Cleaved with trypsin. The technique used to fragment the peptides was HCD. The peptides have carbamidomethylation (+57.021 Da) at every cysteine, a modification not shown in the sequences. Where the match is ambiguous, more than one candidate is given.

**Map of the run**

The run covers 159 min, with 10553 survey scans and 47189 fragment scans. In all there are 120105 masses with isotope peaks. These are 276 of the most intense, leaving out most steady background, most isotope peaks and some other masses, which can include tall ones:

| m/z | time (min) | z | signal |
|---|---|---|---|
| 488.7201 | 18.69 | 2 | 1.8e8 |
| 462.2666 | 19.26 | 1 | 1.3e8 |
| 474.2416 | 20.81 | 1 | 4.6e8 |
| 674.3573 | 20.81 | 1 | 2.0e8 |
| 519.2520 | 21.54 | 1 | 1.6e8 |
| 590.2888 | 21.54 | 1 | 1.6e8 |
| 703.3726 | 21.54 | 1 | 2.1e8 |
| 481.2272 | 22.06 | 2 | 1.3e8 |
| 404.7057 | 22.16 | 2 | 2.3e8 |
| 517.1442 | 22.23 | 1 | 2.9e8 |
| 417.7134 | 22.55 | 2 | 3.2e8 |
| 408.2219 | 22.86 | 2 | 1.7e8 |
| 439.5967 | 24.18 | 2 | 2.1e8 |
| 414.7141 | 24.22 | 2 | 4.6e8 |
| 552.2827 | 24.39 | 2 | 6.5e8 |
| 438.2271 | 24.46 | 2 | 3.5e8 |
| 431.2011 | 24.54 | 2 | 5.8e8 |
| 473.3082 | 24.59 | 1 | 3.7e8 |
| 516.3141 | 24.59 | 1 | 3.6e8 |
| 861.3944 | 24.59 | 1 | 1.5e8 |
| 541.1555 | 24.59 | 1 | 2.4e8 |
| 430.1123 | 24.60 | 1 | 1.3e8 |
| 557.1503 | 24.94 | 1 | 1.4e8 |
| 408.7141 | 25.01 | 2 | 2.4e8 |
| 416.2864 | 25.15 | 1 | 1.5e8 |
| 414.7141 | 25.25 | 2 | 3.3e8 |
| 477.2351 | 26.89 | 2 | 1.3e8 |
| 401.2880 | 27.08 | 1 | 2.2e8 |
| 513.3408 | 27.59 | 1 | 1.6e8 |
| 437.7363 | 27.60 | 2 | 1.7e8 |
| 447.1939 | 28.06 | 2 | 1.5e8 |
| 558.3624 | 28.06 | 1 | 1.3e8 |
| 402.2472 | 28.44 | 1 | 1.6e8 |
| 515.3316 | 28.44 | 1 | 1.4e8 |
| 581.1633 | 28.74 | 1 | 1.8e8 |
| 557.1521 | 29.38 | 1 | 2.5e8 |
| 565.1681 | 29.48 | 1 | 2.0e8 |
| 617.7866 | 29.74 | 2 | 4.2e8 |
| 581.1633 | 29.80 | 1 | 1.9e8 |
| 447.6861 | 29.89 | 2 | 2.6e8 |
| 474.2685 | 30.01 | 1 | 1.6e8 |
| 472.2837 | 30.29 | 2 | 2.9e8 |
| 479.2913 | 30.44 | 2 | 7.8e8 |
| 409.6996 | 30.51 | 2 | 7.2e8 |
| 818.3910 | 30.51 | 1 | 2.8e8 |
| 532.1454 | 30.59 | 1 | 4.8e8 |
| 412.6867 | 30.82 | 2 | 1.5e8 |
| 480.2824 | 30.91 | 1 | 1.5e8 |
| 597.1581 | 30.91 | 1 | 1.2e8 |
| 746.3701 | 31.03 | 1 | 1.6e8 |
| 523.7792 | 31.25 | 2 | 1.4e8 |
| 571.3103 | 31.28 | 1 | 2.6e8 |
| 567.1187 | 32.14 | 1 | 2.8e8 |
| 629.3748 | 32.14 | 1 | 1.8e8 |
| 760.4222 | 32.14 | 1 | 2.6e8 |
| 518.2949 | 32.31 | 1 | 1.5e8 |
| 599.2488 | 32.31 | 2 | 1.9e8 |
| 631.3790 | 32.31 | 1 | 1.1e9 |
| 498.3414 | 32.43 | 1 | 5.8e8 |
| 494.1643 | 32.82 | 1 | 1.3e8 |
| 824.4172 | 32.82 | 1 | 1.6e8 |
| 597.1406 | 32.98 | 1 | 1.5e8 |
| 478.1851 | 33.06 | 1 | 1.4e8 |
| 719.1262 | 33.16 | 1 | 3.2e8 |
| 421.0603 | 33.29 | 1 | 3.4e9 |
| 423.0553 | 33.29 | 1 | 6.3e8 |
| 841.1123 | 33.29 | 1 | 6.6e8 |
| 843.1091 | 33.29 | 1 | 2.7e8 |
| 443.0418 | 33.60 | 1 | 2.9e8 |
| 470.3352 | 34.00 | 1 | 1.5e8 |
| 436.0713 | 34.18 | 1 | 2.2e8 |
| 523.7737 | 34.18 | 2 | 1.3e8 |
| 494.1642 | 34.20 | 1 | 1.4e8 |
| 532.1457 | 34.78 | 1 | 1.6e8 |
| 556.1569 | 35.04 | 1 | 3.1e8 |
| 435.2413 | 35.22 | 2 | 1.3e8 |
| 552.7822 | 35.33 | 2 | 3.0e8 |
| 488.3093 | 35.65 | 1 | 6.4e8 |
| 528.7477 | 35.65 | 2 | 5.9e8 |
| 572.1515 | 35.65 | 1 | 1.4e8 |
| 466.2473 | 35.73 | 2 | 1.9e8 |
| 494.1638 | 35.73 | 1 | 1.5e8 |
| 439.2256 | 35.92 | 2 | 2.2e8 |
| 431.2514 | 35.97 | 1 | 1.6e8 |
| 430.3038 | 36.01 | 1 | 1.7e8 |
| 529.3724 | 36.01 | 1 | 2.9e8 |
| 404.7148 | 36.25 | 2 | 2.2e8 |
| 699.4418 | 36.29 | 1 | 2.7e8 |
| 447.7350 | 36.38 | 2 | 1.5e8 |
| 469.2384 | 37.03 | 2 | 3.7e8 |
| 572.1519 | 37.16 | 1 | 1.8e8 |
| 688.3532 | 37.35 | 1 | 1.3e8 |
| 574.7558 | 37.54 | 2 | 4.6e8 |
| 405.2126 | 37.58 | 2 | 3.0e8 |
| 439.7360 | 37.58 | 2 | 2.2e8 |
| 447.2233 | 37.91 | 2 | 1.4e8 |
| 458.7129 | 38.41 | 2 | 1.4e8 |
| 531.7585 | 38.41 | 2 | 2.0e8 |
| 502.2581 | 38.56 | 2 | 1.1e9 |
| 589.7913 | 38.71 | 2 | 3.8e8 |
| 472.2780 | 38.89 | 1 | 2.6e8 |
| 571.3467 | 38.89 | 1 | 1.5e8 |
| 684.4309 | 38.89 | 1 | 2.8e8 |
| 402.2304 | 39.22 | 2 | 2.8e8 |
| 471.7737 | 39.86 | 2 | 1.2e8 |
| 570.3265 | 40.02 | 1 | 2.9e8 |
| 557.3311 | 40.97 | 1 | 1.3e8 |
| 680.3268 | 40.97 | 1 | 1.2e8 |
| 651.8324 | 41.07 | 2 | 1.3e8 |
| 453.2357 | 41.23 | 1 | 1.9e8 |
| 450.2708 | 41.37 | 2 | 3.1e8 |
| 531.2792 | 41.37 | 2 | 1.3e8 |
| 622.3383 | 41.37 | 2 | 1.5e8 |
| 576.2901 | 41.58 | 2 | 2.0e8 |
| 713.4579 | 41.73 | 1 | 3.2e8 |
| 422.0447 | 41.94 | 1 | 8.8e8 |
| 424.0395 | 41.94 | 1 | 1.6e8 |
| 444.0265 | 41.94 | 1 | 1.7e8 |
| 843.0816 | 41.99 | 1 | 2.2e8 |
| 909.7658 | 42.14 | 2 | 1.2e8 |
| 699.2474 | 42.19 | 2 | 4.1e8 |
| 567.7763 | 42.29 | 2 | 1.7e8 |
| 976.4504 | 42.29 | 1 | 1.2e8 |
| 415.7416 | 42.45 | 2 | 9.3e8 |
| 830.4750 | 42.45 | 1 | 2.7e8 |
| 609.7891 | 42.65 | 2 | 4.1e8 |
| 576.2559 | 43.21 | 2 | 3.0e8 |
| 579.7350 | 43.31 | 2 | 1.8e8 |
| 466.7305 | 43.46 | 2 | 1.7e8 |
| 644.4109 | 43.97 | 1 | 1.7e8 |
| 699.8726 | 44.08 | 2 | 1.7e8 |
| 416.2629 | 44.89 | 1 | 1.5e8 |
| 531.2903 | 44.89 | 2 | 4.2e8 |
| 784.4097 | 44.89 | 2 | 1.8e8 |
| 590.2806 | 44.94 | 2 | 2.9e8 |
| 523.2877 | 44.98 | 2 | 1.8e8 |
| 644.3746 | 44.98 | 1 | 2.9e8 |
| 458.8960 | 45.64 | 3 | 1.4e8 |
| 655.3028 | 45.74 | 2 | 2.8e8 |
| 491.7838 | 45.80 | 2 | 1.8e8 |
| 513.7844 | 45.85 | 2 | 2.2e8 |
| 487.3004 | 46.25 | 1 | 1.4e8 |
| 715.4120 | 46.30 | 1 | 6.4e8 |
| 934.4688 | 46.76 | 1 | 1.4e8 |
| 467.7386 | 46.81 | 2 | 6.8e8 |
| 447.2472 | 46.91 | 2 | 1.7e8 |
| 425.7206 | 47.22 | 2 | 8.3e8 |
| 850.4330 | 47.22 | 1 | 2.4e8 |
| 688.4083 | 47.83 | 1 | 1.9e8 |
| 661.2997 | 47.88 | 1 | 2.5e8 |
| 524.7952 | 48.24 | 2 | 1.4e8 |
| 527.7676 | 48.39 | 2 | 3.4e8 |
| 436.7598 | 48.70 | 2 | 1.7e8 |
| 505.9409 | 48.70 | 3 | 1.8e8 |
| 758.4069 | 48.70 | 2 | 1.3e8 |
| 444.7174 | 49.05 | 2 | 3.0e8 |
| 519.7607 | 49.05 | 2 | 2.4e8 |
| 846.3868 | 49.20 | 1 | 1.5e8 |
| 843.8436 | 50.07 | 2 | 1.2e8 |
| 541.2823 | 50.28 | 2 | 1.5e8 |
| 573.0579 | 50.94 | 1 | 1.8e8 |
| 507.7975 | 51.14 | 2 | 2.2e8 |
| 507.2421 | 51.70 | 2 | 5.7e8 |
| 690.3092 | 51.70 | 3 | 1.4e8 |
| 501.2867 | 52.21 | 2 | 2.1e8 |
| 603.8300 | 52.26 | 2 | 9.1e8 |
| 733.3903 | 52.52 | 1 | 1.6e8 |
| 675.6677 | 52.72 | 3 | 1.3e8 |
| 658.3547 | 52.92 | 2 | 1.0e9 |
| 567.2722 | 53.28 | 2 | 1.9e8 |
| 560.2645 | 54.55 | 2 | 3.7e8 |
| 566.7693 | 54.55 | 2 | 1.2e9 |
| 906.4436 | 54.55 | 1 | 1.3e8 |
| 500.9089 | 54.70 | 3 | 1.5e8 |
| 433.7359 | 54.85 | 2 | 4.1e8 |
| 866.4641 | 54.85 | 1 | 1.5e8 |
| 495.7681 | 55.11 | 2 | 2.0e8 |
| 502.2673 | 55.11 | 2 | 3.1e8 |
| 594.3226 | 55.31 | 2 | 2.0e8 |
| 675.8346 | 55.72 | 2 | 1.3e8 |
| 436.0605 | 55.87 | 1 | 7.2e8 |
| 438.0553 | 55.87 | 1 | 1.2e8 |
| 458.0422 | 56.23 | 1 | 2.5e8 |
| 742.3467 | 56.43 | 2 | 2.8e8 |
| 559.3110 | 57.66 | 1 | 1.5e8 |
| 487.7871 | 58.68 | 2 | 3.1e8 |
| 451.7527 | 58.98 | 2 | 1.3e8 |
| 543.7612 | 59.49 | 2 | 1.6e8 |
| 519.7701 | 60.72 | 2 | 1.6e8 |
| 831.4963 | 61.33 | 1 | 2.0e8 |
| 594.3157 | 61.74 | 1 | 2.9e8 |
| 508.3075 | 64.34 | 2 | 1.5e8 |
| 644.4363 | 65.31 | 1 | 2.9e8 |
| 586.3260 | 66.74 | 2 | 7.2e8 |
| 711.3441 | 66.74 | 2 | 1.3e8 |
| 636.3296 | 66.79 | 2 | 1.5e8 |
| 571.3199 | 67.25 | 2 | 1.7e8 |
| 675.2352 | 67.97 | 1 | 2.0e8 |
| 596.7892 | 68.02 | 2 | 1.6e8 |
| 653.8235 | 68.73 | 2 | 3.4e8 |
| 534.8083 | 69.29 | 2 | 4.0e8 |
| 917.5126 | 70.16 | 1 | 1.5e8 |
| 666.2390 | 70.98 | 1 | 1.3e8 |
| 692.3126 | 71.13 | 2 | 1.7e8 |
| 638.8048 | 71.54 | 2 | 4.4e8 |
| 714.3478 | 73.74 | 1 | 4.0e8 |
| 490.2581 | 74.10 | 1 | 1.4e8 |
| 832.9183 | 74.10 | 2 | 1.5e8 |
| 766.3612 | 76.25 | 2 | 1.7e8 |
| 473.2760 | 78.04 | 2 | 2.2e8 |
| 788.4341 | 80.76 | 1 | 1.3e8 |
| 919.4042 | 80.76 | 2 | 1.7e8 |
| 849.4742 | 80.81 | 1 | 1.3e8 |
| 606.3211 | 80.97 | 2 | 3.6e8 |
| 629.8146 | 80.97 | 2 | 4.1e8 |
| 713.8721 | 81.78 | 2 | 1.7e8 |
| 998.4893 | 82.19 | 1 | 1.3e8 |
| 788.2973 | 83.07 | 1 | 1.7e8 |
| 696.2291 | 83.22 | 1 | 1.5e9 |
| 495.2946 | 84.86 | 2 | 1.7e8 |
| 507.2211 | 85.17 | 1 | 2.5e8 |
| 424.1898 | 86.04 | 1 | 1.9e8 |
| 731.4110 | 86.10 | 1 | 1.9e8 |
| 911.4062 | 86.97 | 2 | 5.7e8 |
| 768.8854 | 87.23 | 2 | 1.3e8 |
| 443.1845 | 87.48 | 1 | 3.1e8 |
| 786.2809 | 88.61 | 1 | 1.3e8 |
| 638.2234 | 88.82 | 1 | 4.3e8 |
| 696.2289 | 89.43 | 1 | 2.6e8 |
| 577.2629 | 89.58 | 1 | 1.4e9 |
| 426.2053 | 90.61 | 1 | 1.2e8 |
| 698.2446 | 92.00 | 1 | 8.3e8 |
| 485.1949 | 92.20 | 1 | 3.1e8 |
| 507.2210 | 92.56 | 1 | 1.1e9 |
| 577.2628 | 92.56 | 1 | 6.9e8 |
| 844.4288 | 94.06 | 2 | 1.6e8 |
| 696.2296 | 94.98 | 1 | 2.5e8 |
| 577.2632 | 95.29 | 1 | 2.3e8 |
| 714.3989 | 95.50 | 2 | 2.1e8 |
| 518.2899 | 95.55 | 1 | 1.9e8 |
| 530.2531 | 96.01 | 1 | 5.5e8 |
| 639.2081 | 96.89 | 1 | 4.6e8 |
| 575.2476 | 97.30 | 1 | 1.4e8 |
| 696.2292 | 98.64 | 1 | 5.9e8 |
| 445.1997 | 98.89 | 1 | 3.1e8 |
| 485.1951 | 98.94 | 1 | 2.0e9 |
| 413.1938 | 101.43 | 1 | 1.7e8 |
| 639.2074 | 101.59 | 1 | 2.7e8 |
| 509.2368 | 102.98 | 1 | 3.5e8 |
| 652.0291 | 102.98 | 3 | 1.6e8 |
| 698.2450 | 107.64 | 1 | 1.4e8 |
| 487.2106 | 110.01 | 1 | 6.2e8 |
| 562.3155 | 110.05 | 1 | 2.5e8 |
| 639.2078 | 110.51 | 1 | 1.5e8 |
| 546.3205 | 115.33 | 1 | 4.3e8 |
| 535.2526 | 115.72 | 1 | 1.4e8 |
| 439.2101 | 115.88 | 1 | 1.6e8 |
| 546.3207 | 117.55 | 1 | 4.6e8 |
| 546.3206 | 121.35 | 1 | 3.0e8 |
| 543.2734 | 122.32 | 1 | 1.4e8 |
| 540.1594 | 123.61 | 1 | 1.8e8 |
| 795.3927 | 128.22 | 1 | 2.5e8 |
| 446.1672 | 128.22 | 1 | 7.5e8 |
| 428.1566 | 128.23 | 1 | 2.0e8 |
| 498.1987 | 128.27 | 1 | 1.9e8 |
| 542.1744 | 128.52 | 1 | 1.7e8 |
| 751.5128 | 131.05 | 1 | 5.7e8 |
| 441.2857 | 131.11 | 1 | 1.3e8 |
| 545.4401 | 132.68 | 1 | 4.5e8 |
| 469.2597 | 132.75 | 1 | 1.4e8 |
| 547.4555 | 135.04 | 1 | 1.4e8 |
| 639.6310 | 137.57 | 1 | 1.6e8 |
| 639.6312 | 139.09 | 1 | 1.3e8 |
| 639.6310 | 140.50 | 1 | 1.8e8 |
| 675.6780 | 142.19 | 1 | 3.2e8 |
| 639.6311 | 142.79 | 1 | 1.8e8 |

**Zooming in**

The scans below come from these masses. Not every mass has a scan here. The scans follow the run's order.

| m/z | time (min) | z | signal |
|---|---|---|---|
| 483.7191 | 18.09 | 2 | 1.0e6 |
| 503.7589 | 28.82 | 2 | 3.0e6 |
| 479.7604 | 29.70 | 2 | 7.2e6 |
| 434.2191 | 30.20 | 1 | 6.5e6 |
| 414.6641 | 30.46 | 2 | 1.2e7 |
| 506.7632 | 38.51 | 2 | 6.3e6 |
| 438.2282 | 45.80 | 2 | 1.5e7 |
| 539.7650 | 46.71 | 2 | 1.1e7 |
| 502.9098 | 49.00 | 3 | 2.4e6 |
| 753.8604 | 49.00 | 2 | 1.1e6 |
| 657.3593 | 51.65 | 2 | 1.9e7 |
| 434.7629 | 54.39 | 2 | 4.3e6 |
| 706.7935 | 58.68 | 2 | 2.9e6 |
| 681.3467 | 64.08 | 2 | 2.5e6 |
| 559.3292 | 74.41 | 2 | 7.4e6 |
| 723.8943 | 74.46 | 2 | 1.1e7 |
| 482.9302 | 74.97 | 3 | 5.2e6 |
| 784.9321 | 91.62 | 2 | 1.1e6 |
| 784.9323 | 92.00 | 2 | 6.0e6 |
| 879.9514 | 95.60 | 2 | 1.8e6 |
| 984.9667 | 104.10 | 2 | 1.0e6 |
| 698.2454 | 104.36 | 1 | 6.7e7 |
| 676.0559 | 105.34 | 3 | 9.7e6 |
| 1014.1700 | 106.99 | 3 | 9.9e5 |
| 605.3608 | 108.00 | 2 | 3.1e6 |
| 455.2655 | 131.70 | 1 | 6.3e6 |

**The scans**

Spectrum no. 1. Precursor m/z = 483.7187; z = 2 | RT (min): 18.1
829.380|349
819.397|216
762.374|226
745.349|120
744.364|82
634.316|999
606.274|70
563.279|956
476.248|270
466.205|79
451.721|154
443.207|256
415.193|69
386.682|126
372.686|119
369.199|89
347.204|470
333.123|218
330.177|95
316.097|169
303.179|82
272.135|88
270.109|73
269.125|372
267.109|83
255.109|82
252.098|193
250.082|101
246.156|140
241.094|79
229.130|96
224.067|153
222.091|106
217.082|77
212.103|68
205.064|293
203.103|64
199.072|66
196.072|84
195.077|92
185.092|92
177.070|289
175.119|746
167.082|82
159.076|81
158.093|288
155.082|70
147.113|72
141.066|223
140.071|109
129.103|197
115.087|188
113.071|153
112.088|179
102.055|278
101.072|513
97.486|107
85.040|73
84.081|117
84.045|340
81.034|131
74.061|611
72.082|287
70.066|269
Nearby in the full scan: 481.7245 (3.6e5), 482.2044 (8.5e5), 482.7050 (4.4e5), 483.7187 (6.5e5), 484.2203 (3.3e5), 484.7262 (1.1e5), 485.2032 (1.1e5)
Peptide call: no confident match

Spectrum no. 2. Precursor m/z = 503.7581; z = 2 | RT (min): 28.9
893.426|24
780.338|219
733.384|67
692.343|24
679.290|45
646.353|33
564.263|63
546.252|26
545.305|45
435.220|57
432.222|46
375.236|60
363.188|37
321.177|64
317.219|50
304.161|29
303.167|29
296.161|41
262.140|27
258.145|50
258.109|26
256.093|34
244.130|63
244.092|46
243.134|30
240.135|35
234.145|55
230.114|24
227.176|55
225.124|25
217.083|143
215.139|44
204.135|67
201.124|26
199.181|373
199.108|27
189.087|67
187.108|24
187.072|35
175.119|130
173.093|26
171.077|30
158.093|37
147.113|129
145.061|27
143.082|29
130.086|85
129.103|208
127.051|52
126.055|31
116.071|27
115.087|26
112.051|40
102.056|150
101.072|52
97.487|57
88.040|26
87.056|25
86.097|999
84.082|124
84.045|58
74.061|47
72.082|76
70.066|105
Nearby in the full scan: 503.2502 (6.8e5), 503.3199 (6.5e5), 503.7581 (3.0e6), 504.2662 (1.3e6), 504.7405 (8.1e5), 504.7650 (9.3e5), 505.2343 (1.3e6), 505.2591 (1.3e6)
Peptide call: IITDENSSK [confident]
Marked peaks: 74.061 [T immonium] | 84.045 [E-H2O immonium] | 84.082 [K-NH3 immonium] | 86.097 [L/I immonium] | 87.056 [N immonium] | 88.040 [D immonium] | 102.056 [E immonium] | 129.103 [y(1)-H2O+] | 130.086 [y(1)-NH3+] | 147.113 [y(1)+] | 189.087 [internal-TD-CO] | 199.181 [a(2)+] | 215.139 [internal-IT] | 217.083 [internal-TD] | 227.176 [b(2)+] | 234.145 [y(2)+] | 244.092 [internal-EN] | 303.167 [y(3)-H2O+] | 321.177 [y(3)+] | 435.220 [y(4)+] | 546.252 [y(5)-H2O+] | 564.263 [y(5)+] | 679.290 [y(6)+] | 780.338 [y(7)+] | 893.426 [y(8)+]

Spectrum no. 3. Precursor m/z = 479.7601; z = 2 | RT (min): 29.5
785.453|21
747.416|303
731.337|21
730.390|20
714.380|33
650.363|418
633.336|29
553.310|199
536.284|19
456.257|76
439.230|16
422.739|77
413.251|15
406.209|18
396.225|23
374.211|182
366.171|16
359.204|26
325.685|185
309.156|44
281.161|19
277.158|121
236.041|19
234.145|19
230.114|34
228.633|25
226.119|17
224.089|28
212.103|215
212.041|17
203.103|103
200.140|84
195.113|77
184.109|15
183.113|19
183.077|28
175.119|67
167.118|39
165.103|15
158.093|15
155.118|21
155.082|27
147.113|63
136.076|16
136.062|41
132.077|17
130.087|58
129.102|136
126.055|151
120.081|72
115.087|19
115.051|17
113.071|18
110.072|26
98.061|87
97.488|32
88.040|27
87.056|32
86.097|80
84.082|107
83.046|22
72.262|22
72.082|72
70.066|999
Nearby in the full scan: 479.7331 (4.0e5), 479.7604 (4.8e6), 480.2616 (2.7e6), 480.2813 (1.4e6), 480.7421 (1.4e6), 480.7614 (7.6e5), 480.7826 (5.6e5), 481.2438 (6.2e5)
Peptide call: GGPPPPPPSR [confident]
Marked peaks: 70.066 [P immonium] | 87.056 [a(2)+] | 115.051 [b(2)+] | 155.082 [internal-GP] | 158.093 [y(1)-NH3+] | 167.118 [internal-PP-CO] | 175.119 [y(1)+] | 184.109 [a(3)+] | 195.113 [internal-PP] | 212.103 [b(3)+] | 277.158 [y(5)++] | 281.161 [a(4)+] | 309.156 [b(4)+] | 325.685 [y(6)++] | 359.204 [y(3)+] | 374.211 [y(7)++] | 406.209 [b(5)+] | 422.739 [y(8)++] | 439.230 [y(4)-NH3+] | 456.257 [y(4)+] | 536.284 [y(5)-NH3+] | 553.310 [y(5)+] | 633.336 [y(6)-NH3+] | 650.363 [y(6)+] | 730.390 [y(7)-NH3+] | 747.416 [y(7)+]

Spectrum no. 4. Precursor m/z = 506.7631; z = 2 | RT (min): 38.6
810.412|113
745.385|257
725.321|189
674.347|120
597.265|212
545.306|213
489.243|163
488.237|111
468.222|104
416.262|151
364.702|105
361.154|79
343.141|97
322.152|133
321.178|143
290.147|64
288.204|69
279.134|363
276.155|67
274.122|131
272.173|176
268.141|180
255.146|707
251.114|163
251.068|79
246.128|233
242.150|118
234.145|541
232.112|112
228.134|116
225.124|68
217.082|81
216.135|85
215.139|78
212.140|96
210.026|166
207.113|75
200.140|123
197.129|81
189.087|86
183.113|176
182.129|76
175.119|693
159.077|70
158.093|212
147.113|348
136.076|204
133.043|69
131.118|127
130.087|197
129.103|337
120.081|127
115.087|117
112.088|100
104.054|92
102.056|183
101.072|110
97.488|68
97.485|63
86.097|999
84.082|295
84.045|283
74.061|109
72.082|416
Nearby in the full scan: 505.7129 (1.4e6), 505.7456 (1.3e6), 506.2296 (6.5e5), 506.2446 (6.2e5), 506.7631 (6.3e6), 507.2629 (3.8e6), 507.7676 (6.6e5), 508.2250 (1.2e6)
Peptide call: (pyro)-QRAEEQLR [confident]
Marked peaks: 84.045 [a(1)+] | 86.097 [L/I immonium] | 101.072 [Q immonium] | 102.056 [E immonium] | 112.088 [R-NH3 immonium] | 158.093 [y(1)-NH3+] | 175.119 [y(1)+] | 251.114 [b(2)-NH3+] | 268.141 [b(2)+] | 288.204 [y(2)+] | 322.152 [b(3)-NH3+] | 416.262 [y(3)+] | 468.222 [b(4)+] | 545.306 [y(4)+] | 597.265 [b(5)+] | 674.347 [y(5)+] | 725.321 [b(6)+] | 745.385 [y(6)+]

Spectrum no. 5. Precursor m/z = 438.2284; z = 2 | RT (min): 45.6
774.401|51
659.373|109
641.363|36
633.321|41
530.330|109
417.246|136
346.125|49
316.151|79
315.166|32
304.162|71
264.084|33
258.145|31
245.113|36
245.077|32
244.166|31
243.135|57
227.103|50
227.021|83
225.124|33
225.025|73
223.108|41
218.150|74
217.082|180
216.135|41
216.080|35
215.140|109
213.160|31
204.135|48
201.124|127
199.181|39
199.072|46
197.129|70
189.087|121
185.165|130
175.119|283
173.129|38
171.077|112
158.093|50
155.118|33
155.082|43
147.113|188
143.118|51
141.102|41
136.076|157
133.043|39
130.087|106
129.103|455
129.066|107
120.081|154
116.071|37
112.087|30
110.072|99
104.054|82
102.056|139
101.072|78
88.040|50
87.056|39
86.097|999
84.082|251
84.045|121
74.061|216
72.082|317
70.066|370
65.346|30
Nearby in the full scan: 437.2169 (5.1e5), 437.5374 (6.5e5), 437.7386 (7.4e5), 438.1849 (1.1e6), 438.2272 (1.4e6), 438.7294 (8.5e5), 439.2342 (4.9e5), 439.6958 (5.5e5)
Peptide call: TDELIER [probable]
Marked peaks: 74.061 [a(1)+] | 84.045 [E-H2O immonium] | 86.097 [L/I immonium] | 88.040 [D immonium] | 102.056 [E immonium] | 112.087 [R-NH3 immonium] | 158.093 [y(1)-NH3+] | 175.119 [y(1)+] | 189.087 [a(2)+] | 199.072 [b(2)-H2O+] | 217.082 [b(2)+] | 304.162 [y(2)+] | 346.125 [b(3)+] | 417.246 [y(3)+] | 530.330 [y(4)+] | 641.363 [y(5)-H2O+] | 659.373 [y(5)+] | 774.401 [y(6)+]

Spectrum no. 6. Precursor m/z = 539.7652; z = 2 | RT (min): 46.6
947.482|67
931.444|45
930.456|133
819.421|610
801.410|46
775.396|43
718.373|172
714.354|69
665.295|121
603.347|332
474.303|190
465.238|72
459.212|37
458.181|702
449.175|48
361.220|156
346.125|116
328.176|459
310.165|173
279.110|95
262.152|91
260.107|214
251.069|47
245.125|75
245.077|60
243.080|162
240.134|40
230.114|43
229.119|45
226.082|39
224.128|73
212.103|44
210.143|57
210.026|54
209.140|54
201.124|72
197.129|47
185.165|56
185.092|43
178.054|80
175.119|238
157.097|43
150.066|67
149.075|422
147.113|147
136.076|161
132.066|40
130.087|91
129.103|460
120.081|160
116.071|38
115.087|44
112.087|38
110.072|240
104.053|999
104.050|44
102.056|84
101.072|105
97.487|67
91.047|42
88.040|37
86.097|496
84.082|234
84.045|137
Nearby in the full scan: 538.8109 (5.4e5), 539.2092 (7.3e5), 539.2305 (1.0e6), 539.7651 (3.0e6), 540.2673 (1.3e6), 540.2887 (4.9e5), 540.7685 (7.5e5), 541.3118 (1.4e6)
Peptide call: MQTDEIVSR [confident]
Marked peaks: 84.045 [E-H2O immonium] | 86.097 [L/I immonium] | 88.040 [D immonium] | 101.072 [Q immonium] | 102.056 [E immonium] | 104.053 [M immonium] | 112.087 [R-NH3 immonium] | 175.119 [y(1)+] | 212.103 [internal-QT-H2O] | 230.114 [internal-QT] | 243.080 [b(2)-NH3+] | 245.077 [internal-DE] | 245.125 [y(2)-NH3+] | 260.107 [b(2)+] | 262.152 [y(2)+] | 346.125 [internal-TDE] | 361.220 [y(3)+] | 459.212 [internal-TDEI] | 465.238 [y(8)-H2O++] | 474.303 [y(4)+] | 603.347 [y(5)+] | 718.373 [y(6)+] | 801.410 [y(7)-H2O+] | 819.421 [y(7)+] | 930.456 [y(8)-NH3+] | 947.482 [y(8)+]

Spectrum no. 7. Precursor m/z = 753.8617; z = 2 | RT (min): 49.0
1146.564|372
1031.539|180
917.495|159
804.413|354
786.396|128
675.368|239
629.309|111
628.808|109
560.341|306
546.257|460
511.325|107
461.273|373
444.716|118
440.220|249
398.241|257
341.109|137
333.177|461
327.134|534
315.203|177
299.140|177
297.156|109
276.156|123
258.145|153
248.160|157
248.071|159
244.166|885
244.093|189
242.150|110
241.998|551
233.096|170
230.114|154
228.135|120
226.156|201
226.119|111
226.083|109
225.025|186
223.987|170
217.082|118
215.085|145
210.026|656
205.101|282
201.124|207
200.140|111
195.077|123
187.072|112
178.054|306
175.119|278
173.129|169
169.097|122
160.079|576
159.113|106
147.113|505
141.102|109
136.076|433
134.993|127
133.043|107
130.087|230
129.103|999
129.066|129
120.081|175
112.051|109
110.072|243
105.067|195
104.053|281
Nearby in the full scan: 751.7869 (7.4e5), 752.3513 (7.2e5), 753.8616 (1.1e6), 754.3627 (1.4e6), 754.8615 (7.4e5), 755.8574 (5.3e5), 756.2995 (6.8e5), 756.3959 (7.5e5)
Peptide call: MTQDNLEDVKGEK [confident]
Marked peaks: 104.053 [M immonium] | 129.103 [y(1)-H2O+] | 130.087 [y(1)-NH3+] | 147.113 [y(1)+] | 205.101 [a(2)+] | 215.085 [b(2)-H2O+] | 233.096 [b(2)+] | 258.145 [y(2)-H2O+] | 276.156 [y(2)+] | 333.177 [y(3)+] | 461.273 [y(4)+] | 560.341 [y(5)+] | 628.808 [y(11)-H2O++] | 629.309 [y(11)-NH3++] | 675.368 [y(6)+] | 786.396 [y(7)-H2O+] | 804.413 [y(7)+] | 917.495 [y(8)+] | 1031.539 [y(9)+] | 1146.564 [y(10)+]

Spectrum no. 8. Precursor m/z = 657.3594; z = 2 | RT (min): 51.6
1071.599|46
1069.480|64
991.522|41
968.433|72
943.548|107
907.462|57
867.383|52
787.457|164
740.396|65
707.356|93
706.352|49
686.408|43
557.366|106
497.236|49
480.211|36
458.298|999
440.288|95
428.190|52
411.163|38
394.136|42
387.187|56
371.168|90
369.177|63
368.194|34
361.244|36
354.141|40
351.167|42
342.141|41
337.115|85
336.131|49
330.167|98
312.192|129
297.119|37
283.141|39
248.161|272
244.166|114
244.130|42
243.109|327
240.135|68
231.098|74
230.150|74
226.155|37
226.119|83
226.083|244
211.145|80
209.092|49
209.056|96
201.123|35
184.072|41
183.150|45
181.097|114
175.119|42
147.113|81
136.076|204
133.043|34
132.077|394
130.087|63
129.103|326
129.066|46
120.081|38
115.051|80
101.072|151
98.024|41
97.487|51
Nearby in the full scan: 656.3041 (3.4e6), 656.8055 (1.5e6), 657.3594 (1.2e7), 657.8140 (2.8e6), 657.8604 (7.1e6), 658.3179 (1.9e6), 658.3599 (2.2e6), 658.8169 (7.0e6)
Peptide call: NQQGVTEVPLTK [confident]
Marked peaks: 101.072 [Q immonium] | 129.103 [y(1)-H2O+] | 130.087 [y(1)-NH3+] | 147.113 [y(1)+] | 183.150 [internal-PL-CO] | 201.123 [internal-VT] | 211.145 [internal-PL] | 226.083 [b(2)-NH3+] | 230.150 [y(2)-H2O+] | 231.098 [internal-TE] | 243.109 [b(2)+] | 248.161 [y(2)+] | 312.192 [internal-PLT] | 330.167 [internal-VTE] | 354.141 [b(3)-NH3+] | 361.244 [y(3)+] | 371.168 [b(3)+] | 387.187 [internal-GVTE] | 411.163 [b(4)-NH3+] | 428.190 [b(4)+] | 440.288 [y(4)-H2O+] | 458.298 [y(4)+] | 557.366 [y(5)+] | 686.408 [y(6)+] | 787.457 [y(7)+] | 943.548 [y(9)+] | 1071.599 [y(10)+]

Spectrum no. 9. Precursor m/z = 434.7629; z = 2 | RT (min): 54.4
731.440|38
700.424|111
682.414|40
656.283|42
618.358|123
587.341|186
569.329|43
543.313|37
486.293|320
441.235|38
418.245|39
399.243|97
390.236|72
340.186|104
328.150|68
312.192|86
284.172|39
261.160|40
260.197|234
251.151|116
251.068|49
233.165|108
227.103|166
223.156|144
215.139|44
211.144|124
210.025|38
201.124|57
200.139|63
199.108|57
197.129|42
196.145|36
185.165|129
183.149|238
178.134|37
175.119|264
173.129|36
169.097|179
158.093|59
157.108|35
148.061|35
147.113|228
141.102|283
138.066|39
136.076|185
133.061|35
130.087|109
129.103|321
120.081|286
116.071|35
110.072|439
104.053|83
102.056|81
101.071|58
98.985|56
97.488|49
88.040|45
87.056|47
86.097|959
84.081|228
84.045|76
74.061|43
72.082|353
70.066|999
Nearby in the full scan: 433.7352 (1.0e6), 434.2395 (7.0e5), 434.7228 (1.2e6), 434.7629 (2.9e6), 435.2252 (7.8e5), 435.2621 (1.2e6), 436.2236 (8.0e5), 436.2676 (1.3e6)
Peptide call: APLTPELK [confident]
Marked peaks: 70.066 [P immonium] | 74.061 [T immonium] | 84.045 [E-H2O immonium] | 84.081 [K-NH3 immonium] | 86.097 [L/I immonium] | 102.056 [E immonium] | 129.103 [y(1)-H2O+] | 130.087 [y(1)-NH3+] | 141.102 [a(2)+] | 147.113 [y(1)+] | 169.097 [b(2)+] | 183.149 [internal-PL-CO] | 197.129 [internal-LT-H2O] | 199.108 [internal-TP] | 211.144 [internal-PL] | 215.139 [internal-LT] | 227.103 [internal-PE] | 260.197 [y(2)+] | 312.192 [internal-PLT] | 328.150 [internal-TPE] | 340.186 [internal-PEL] | 390.236 [y(7)-H2O++] | 399.243 [y(7)++] | 441.235 [internal-LTPE] | 486.293 [y(4)+] | 569.329 [y(5)-H2O+] | 587.341 [y(5)+] | 682.414 [y(6)-H2O+] | 700.424 [y(6)+]

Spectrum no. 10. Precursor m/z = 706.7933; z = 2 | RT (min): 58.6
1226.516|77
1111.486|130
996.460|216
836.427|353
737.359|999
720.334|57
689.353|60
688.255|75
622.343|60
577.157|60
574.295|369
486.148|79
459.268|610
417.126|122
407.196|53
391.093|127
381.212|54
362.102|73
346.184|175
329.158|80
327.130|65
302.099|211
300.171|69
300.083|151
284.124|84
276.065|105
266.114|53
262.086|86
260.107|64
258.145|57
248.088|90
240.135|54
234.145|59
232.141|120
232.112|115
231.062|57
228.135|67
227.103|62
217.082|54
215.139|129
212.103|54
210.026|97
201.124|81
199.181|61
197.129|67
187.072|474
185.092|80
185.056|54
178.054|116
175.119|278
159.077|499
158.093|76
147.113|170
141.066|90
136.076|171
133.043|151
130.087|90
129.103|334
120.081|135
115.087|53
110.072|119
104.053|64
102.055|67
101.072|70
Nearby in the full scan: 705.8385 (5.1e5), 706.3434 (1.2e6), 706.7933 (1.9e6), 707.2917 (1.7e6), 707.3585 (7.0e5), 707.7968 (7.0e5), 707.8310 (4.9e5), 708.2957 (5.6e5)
Peptide call: DADDCVYDLNGR [confident]
Marked peaks: 133.043 [C(cam) immonium] | 136.076 [Y immonium] | 158.093 [y(1)-NH3+] | 159.077 [a(2)+] | 175.119 [y(1)+] | 187.072 [b(2)+] | 228.135 [internal-LN] | 231.062 [internal-DD] | 232.112 [internal-CV-CO] | 232.141 [y(2)+] | 260.107 [internal-CV] | 276.065 [internal-DC] | 302.099 [b(3)+] | 329.158 [y(3)-NH3+] | 346.184 [y(3)+] | 391.093 [internal-DDC] | 417.126 [b(4)+] | 459.268 [y(4)+] | 574.295 [y(5)+] | 577.157 [b(5)+] | 720.334 [y(6)-NH3+] | 737.359 [y(6)+] | 836.427 [y(7)+] | 996.460 [y(8)+] | 1111.486 [y(9)+] | 1226.516 [y(10)+]

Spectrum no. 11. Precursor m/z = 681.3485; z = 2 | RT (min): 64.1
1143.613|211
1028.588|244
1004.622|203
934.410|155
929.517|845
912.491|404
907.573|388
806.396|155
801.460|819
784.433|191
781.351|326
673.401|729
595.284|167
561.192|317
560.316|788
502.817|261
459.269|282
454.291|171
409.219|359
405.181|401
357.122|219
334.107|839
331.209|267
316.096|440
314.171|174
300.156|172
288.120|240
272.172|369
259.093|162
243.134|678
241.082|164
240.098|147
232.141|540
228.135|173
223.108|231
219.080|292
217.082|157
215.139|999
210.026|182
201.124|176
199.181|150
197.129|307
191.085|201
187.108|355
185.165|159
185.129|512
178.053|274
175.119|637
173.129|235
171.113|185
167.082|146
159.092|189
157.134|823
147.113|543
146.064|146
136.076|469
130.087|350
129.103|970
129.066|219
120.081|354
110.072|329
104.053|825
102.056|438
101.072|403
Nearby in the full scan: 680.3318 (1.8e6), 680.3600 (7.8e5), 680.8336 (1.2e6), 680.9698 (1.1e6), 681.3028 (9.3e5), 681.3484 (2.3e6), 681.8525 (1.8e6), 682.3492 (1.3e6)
Peptide call: MSDVQQLTQVGR [confident]
Marked peaks: 101.072 [Q immonium] | 104.053 [M immonium] | 175.119 [y(1)+] | 191.085 [a(2)+] | 219.080 [b(2)+] | 232.141 [y(2)+] | 316.096 [b(3)-H2O+] | 331.209 [y(3)+] | 334.107 [b(3)+] | 459.269 [y(4)+] | 560.316 [y(5)+] | 673.401 [y(6)+] | 784.433 [y(7)-NH3+] | 801.460 [y(7)+] | 912.491 [y(8)-NH3+] | 929.517 [y(8)+] | 1028.588 [y(9)+] | 1143.613 [y(10)+]

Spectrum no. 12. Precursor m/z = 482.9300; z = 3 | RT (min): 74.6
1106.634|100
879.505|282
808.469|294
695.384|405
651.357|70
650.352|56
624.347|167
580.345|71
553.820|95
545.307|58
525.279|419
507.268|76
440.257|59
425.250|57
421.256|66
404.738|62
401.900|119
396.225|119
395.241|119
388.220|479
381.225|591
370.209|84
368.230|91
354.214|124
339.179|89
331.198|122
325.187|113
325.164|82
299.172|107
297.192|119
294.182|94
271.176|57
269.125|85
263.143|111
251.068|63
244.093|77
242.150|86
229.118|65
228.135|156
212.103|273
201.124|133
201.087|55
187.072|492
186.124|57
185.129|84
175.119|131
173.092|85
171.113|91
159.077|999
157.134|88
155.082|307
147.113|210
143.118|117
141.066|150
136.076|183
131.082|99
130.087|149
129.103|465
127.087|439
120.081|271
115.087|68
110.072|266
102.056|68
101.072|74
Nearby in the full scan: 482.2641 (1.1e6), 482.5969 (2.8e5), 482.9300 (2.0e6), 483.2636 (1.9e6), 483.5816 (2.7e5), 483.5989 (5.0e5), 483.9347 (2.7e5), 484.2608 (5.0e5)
Peptide call: DAGPGGLALAVHGPSK [confident]
Marked peaks: 110.072 [H immonium] | 127.087 [internal-GP-CO] | 129.103 [y(1)-H2O+] | 130.087 [y(1)-NH3+] | 143.118 [internal-GL-CO] | 147.113 [y(1)+] | 155.082 [internal-GP] | 157.134 [internal-LA-CO] | 159.077 [a(2)+] | 171.113 [internal-GL] | 185.129 [internal-LA] | 187.072 [b(2)+] | 212.103 [internal-GPG] | 228.135 [internal-GGL] | 242.150 [internal-GLA] | 244.093 [b(3)+] | 263.143 [y(5)++] | 269.125 [internal-GPGG] | 299.172 [internal-GGLA] | 325.187 [internal-PGGL] | 331.198 [y(3)+] | 370.209 [y(4)-H2O+] | 388.220 [y(4)+] | 396.225 [y(8)-NH3++] | 401.900 [y(13)+++] | 404.738 [y(8)++] | 421.256 [internal-LAVH] | 440.257 [y(9)++] | 507.268 [y(5)-H2O+] | 525.279 [y(5)+] | 545.307 [y(12)-NH3++] | 553.820 [y(12)++] | 624.347 [y(6)+] | 695.384 [y(7)+] | 808.469 [y(8)+] | 879.505 [y(9)+] | 1106.634 [y(12)+]

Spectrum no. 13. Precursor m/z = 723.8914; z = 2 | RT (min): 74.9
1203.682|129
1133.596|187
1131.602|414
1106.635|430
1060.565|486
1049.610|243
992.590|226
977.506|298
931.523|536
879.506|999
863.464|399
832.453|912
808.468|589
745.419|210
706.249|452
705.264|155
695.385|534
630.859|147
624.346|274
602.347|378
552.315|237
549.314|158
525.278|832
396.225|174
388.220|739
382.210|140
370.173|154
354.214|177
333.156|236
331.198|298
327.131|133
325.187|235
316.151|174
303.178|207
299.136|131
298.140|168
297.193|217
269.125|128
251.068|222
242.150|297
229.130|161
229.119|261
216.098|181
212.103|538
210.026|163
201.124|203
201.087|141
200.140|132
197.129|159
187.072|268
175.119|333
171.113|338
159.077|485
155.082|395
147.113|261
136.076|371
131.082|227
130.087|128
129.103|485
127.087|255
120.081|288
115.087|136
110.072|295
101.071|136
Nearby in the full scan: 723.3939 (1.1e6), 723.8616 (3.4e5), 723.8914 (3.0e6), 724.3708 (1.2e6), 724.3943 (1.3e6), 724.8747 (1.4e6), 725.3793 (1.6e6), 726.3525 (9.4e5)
Same neutral mass as scan 12, in a different charge state and at about the same time. The peaks in common include scan 12's y(3)+, y(4)+, y(5)+, y(6)+, y(7)+, y(8)+, y(9)+ and y(12)+.
Peptide call: DAGPGGLALAVHGPSK [confident]
Marked peaks: 110.072 [H immonium] | 129.103 [y(1)-H2O+] | 130.087 [y(1)-NH3+] | 147.113 [y(1)+] | 159.077 [a(2)+] | 187.072 [b(2)+] | 212.103 [internal-GPG] | 216.098 [a(3)+] | 242.150 [internal-GLA] | 269.125 [internal-GPGG] | 325.187 [internal-PGGL] | 331.198 [y(3)+] | 388.220 [y(4)+] | 396.225 [y(8)-NH3++] | 525.278 [y(5)+] | 602.347 [y(13)++] | 624.346 [y(6)+] | 630.859 [y(14)++] | 695.385 [y(7)+] | 808.468 [y(8)+] | 879.506 [y(9)+] | 992.590 [y(10)+] | 1049.610 [y(11)+] | 1106.635 [y(12)+] | 1203.682 [y(13)+]

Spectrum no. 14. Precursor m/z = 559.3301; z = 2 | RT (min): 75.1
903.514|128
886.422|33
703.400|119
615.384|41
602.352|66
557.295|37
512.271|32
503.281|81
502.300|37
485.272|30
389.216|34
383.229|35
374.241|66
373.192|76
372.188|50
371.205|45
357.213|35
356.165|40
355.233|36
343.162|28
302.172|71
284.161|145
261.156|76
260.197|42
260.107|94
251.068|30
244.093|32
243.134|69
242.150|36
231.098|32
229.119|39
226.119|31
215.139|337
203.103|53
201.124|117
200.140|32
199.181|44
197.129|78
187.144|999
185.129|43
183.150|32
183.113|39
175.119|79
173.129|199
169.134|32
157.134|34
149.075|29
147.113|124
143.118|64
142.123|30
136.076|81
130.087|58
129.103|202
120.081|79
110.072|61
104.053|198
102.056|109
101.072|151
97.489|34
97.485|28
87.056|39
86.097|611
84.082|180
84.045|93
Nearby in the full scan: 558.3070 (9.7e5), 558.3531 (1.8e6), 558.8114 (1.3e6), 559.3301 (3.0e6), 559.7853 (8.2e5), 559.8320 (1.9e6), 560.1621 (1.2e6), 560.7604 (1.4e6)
Peptide call: TLSITVENLK [confident]
Marked peaks: 84.045 [E-H2O immonium] | 84.082 [K-NH3 immonium] | 86.097 [L/I immonium] | 87.056 [N immonium] | 102.056 [E immonium] | 129.103 [y(1)-H2O+] | 130.087 [y(1)-NH3+] | 147.113 [y(1)+] | 173.129 [internal-LS-CO] | 183.113 [internal-LS-H2O] | 187.144 [a(2)+] | 197.129 [b(2)-H2O+] | 201.124 [internal-LS] | 215.139 [b(2)+] | 229.119 [internal-VE] | 244.093 [internal-EN] | 260.197 [y(2)+] | 284.161 [b(3)-H2O+] | 302.172 [b(3)+] | 343.162 [internal-VEN] | 357.213 [y(3)-NH3+] | 374.241 [y(3)+] | 485.272 [y(4)-H2O+] | 503.281 [y(4)+] | 602.352 [y(5)+] | 703.400 [y(6)+] | 903.514 [y(8)+]

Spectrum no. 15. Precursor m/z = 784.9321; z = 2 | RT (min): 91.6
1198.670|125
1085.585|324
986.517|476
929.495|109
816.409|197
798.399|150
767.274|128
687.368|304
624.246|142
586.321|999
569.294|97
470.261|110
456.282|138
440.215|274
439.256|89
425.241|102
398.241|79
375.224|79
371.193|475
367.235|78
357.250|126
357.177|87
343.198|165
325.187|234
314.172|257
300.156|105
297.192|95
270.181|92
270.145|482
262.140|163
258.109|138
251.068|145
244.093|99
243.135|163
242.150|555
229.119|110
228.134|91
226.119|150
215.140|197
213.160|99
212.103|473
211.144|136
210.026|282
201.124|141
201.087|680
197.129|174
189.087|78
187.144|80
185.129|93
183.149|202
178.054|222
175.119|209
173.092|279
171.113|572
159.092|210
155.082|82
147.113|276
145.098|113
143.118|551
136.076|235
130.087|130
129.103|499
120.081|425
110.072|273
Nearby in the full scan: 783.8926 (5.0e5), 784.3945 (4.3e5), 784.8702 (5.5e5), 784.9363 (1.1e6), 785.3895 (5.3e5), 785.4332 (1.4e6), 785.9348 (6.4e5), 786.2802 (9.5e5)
Peptide call: no confident match

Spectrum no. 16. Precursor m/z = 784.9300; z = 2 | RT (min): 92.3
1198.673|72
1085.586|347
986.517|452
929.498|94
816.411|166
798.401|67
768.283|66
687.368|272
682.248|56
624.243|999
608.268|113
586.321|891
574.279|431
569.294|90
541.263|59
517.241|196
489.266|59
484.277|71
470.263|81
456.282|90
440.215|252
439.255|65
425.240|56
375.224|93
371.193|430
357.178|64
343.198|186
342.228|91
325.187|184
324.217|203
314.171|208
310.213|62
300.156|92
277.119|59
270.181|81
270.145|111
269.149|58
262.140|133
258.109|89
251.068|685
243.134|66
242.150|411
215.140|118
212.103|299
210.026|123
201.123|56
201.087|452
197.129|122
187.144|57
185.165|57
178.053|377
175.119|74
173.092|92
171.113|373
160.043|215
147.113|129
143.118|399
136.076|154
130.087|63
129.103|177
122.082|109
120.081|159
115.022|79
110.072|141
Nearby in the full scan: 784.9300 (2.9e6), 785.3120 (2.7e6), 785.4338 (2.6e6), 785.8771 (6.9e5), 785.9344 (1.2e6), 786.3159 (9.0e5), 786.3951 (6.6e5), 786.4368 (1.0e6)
Peptide call: no reliable match

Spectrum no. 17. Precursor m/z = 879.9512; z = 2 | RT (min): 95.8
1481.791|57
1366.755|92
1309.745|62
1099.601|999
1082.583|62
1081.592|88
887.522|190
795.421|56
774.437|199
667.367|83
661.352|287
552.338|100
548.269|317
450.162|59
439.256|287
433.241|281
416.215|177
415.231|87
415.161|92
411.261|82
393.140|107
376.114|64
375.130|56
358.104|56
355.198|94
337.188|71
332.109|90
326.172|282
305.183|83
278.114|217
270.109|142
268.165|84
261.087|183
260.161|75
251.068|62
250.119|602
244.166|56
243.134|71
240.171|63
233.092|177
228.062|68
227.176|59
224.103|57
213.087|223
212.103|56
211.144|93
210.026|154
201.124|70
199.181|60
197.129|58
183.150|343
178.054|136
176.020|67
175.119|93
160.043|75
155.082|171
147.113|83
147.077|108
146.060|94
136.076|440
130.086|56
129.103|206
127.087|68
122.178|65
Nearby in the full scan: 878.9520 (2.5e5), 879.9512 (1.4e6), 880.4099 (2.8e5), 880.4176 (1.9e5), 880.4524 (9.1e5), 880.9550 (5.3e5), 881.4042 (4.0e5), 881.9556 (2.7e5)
Peptide call: NYDGPIPDILIDQGTK [confident]
Marked peaks: 127.087 [internal-GP-CO] | 129.103 [y(1)-H2O+] | 130.086 [y(1)-NH3+] | 136.076 [Y immonium] | 147.113 [y(1)+] | 155.082 [internal-GP] | 183.150 [internal-PI-CO] | 199.181 [internal-IL-CO] | 211.144 [internal-PI] | 213.087 [internal-PD] | 227.176 [internal-IL] | 250.119 [a(2)+] | 261.087 [b(2)-NH3+] | 268.165 [internal-GPI] | 270.109 [internal-DGP] | 278.114 [b(2)+] | 305.183 [y(3)+] | 326.172 [internal-IPD] | 375.130 [b(3)-H2O+] | 376.114 [b(3)-NH3+] | 393.140 [b(3)+] | 415.231 [y(4)-H2O+] | 416.215 [y(4)-NH3+] | 433.241 [y(4)+] | 439.256 [internal-IPDI] | 450.162 [b(4)+] | 548.269 [y(5)+] | 552.338 [internal-PDILI] | 661.352 [y(6)+] | 667.367 [internal-PDILID] | 774.437 [y(7)+] | 887.522 [y(8)+] | 1081.592 [y(10)-H2O+] | 1082.583 [y(10)-NH3+] | 1099.601 [y(10)+] | 1309.745 [y(12)+] | 1366.755 [y(13)+] | 1481.791 [y(14)+]

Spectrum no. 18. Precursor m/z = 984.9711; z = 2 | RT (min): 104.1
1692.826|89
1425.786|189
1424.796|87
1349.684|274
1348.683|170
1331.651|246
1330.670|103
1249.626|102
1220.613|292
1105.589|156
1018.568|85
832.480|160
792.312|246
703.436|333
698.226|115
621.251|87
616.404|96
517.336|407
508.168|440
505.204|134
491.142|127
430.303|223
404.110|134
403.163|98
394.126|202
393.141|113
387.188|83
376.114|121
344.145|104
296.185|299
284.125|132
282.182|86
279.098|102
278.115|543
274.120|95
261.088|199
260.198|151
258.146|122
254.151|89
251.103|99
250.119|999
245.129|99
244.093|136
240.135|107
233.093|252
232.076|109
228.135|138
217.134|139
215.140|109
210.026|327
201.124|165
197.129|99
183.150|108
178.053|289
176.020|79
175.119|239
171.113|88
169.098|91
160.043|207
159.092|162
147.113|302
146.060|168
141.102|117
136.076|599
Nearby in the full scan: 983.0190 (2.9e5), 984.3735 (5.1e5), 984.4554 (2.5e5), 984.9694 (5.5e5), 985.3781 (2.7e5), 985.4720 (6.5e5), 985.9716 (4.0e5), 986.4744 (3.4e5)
Peptide call: NYDDIQDSWQ(deam)SVTGIVK [confident]
Marked peaks: 136.076 [Y immonium] | 147.113 [y(1)+] | 159.092 [W immonium] | 171.113 [internal-GI] | 201.124 [internal-VT] | 240.135 [internal-VTG-H2O] | 244.093 [internal-QD] | 250.119 [a(2)+] | 251.103 [internal-YD-CO] | 258.146 [internal-VTG] | 261.088 [b(2)-NH3+] | 274.120 [internal-SW] | 278.115 [b(2)+] | 279.098 [internal-YD] | 344.145 [internal-DDI] | 376.114 [b(3)-NH3+] | 393.141 [b(3)+] | 394.126 [internal-YDD] | 403.163 [internal-SWQ(deam)] | 491.142 [b(4)-NH3+] | 508.168 [b(4)+] | 517.336 [y(5)+] | 616.404 [y(6)+] | 621.251 [b(5)+] | 703.436 [y(7)+] | 832.480 [y(8)+] | 1018.568 [y(9)+] | 1105.589 [y(10)+] | 1220.613 [y(11)+] | 1330.670 [y(12)-H2O+] | 1331.651 [y(12)-NH3+] | 1348.683 [y(12)+] | 1349.684 [y(12)+ iso1]

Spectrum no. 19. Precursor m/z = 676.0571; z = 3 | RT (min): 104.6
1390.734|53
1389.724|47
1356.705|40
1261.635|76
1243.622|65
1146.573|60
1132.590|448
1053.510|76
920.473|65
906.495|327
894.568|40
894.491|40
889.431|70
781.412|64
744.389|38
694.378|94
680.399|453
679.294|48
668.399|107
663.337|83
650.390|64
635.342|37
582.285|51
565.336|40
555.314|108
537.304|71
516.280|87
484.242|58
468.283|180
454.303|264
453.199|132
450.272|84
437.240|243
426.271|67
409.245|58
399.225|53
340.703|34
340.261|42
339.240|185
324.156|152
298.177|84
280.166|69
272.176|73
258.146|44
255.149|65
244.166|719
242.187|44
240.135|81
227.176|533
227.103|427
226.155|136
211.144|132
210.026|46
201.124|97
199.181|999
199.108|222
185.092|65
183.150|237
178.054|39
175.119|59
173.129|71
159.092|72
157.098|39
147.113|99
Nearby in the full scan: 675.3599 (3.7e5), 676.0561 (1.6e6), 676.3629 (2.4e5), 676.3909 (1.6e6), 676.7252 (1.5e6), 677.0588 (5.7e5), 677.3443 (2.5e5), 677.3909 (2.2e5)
Peptide call: not identified

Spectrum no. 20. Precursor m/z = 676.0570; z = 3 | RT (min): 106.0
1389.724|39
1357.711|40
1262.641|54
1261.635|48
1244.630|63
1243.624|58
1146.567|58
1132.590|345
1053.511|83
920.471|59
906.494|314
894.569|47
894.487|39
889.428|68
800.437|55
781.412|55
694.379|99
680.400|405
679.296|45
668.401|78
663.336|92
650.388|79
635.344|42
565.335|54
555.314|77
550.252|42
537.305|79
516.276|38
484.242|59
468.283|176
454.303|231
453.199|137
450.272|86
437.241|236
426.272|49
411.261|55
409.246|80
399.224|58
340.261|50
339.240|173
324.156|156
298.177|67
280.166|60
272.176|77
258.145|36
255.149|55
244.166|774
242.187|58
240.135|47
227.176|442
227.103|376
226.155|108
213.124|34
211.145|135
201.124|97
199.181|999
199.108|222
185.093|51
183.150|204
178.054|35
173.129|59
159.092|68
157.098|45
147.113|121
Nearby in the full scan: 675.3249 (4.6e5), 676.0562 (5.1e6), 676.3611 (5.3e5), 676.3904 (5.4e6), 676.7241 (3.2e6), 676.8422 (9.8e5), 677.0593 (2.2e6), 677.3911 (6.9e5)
Peptide call: no reliable match

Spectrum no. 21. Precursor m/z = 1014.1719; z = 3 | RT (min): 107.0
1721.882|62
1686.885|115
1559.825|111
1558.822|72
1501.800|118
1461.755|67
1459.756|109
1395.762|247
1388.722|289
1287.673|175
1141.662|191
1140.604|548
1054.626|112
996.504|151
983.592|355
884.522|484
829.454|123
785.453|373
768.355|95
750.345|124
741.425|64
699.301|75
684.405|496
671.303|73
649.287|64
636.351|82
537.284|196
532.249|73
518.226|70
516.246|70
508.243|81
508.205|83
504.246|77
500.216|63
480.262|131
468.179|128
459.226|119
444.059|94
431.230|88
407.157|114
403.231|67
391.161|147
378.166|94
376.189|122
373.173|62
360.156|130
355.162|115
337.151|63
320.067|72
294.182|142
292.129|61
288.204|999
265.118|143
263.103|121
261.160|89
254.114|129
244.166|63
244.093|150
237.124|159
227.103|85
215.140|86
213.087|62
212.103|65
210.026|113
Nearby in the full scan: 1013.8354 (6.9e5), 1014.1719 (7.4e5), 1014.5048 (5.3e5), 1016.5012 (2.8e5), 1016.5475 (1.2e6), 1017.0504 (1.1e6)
Peptide call: TYQDFLIPSGTYYGGGM(ox)STVVTPIADIR isolated at M+2 [probable]; or TYQDFLIP(ox)SGTYYGGGMSTVVTPIADIR isolated at M+2 [unlikely]
Same sequence; the site is what is uncertain.
Marked peaks, taking the likeliest candidate: 237.124 [a(2)+] | 265.118 [b(2)+] | 288.204 [y(2)+] | 294.182 [y(5)++] | 376.189 [internal-DFL] | 391.161 [internal-QDF] | 403.231 [y(3)+] | 407.157 [internal-YQD] | 504.246 [internal-QDFL] | 508.205 [b(4)+] | 684.405 [y(6)+] | 750.345 [b(6)-H2O+] | 768.355 [b(6)+] | 785.453 [y(7)+] | 884.522 [y(8)+] | 983.592 [y(9)+]

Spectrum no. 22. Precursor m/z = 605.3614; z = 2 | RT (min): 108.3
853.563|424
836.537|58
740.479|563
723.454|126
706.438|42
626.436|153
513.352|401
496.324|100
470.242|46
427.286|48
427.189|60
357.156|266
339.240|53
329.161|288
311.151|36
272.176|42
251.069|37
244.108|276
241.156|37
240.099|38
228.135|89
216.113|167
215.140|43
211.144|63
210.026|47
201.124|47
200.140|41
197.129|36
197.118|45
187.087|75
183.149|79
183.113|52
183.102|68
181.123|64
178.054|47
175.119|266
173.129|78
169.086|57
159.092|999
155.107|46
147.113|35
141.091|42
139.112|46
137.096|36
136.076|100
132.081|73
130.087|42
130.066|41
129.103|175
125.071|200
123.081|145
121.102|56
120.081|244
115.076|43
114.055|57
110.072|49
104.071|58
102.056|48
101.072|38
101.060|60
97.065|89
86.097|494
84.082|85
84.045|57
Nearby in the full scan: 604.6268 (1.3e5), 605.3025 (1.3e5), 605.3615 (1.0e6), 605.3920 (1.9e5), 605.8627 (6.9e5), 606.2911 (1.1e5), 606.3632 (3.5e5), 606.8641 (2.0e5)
Peptide call: (ac)-AGWINIPLKR [confident]
Marked peaks: 84.082 [K-NH3 immonium] | 86.097 [L/I immonium] | 114.055 [b(1)+] | 159.092 [W immonium] | 175.119 [y(1)+] | 183.149 [internal-IP-CO] | 200.140 [internal-IN-CO] | 211.144 [internal-IP] | 216.113 [internal-GW-CO] | 228.135 [internal-IN] | 244.108 [internal-GW] | 329.161 [a(3)+] | 339.240 [internal-PLK] | 357.156 [b(3)+] | 427.286 [y(7)++] | 470.242 [b(4)+] | 496.324 [y(4)-NH3+] | 513.352 [y(4)+] | 626.436 [y(5)+] | 723.454 [y(6)-NH3+] | 740.479 [y(6)+] | 836.537 [y(7)-NH3+] | 853.563 [y(7)+]

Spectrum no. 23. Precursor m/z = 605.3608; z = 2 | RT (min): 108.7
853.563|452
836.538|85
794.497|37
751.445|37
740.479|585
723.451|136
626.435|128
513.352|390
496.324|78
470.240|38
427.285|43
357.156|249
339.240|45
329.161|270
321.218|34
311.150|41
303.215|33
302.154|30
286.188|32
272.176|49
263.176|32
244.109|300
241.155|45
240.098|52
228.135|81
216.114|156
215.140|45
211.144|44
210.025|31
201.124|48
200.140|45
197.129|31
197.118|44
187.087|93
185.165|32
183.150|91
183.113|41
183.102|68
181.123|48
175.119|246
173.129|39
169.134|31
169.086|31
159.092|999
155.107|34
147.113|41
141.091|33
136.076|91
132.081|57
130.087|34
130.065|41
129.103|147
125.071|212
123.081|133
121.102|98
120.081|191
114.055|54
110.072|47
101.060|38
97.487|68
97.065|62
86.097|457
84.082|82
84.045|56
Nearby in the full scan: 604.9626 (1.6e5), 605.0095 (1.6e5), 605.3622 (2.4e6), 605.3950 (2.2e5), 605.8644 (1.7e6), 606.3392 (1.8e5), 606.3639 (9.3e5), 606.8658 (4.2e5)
Same precursor as scan 22 and at about the same time. Recurring here: that scan's b(3)+, b(4)+, y(1)+, y(4)+, y(5)+, y(6)+, y(7)+ and y(7)++.
Peptide call: (ac)-AGWINIPLKR [confident]
Marked peaks: 84.082 [K-NH3 immonium] | 86.097 [L/I immonium] | 114.055 [b(1)+] | 159.092 [W immonium] | 175.119 [y(1)+] | 183.150 [internal-IP-CO] | 200.140 [internal-IN-CO] | 211.144 [internal-IP] | 216.114 [internal-GW-CO] | 228.135 [internal-IN] | 244.109 [internal-GW] | 286.188 [y(2)-NH3+] | 303.215 [y(2)+] | 329.161 [a(3)+] | 339.240 [internal-PLK] | 357.156 [b(3)+] | 427.285 [y(7)++] | 470.240 [b(4)+] | 496.324 [y(4)-NH3+] | 513.352 [y(4)+] | 626.435 [y(5)+] | 723.451 [y(6)-NH3+] | 740.479 [y(6)+] | 836.538 [y(7)-NH3+] | 853.563 [y(7)+]

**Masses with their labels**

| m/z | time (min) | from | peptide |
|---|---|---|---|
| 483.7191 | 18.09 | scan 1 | unlabelled |
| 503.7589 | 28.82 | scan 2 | IITDENSSK |
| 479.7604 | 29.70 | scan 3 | GGPPPPPPSR |
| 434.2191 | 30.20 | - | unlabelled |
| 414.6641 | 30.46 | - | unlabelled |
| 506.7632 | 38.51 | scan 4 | (pyro)-QRAEEQLR |
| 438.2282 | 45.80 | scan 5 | TDELIER |
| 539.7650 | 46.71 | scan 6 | MQTDEIVSR |
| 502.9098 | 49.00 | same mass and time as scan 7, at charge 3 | MTQDNLEDVKGEK |
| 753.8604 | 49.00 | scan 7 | MTQDNLEDVKGEK |
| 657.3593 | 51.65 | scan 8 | NQQGVTEVPLTK |
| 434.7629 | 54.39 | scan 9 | APLTPELK |
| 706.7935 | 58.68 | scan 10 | DADDCVYDLNGR |
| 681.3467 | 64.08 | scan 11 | MSDVQQLTQVGR |
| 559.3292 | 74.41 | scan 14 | TLSITVENLK |
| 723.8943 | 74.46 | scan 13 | DAGPGGLALAVHGPSK |
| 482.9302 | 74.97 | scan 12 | DAGPGGLALAVHGPSK |
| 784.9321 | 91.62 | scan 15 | unlabelled |
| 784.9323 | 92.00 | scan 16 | unlabelled |
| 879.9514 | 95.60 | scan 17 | NYDGPIPDILIDQGTK |
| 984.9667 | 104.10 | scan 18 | NYDDIQDSWQ(deam)SVTGIVK |
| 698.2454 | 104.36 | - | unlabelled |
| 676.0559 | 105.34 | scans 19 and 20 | unlabelled |
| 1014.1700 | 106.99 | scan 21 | TYQDFLIPSGTYYGGGM(ox)STVVTPIADIR isolated at M+2 (site uncertain) |
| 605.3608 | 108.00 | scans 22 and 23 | (ac)-AGWINIPLKR |
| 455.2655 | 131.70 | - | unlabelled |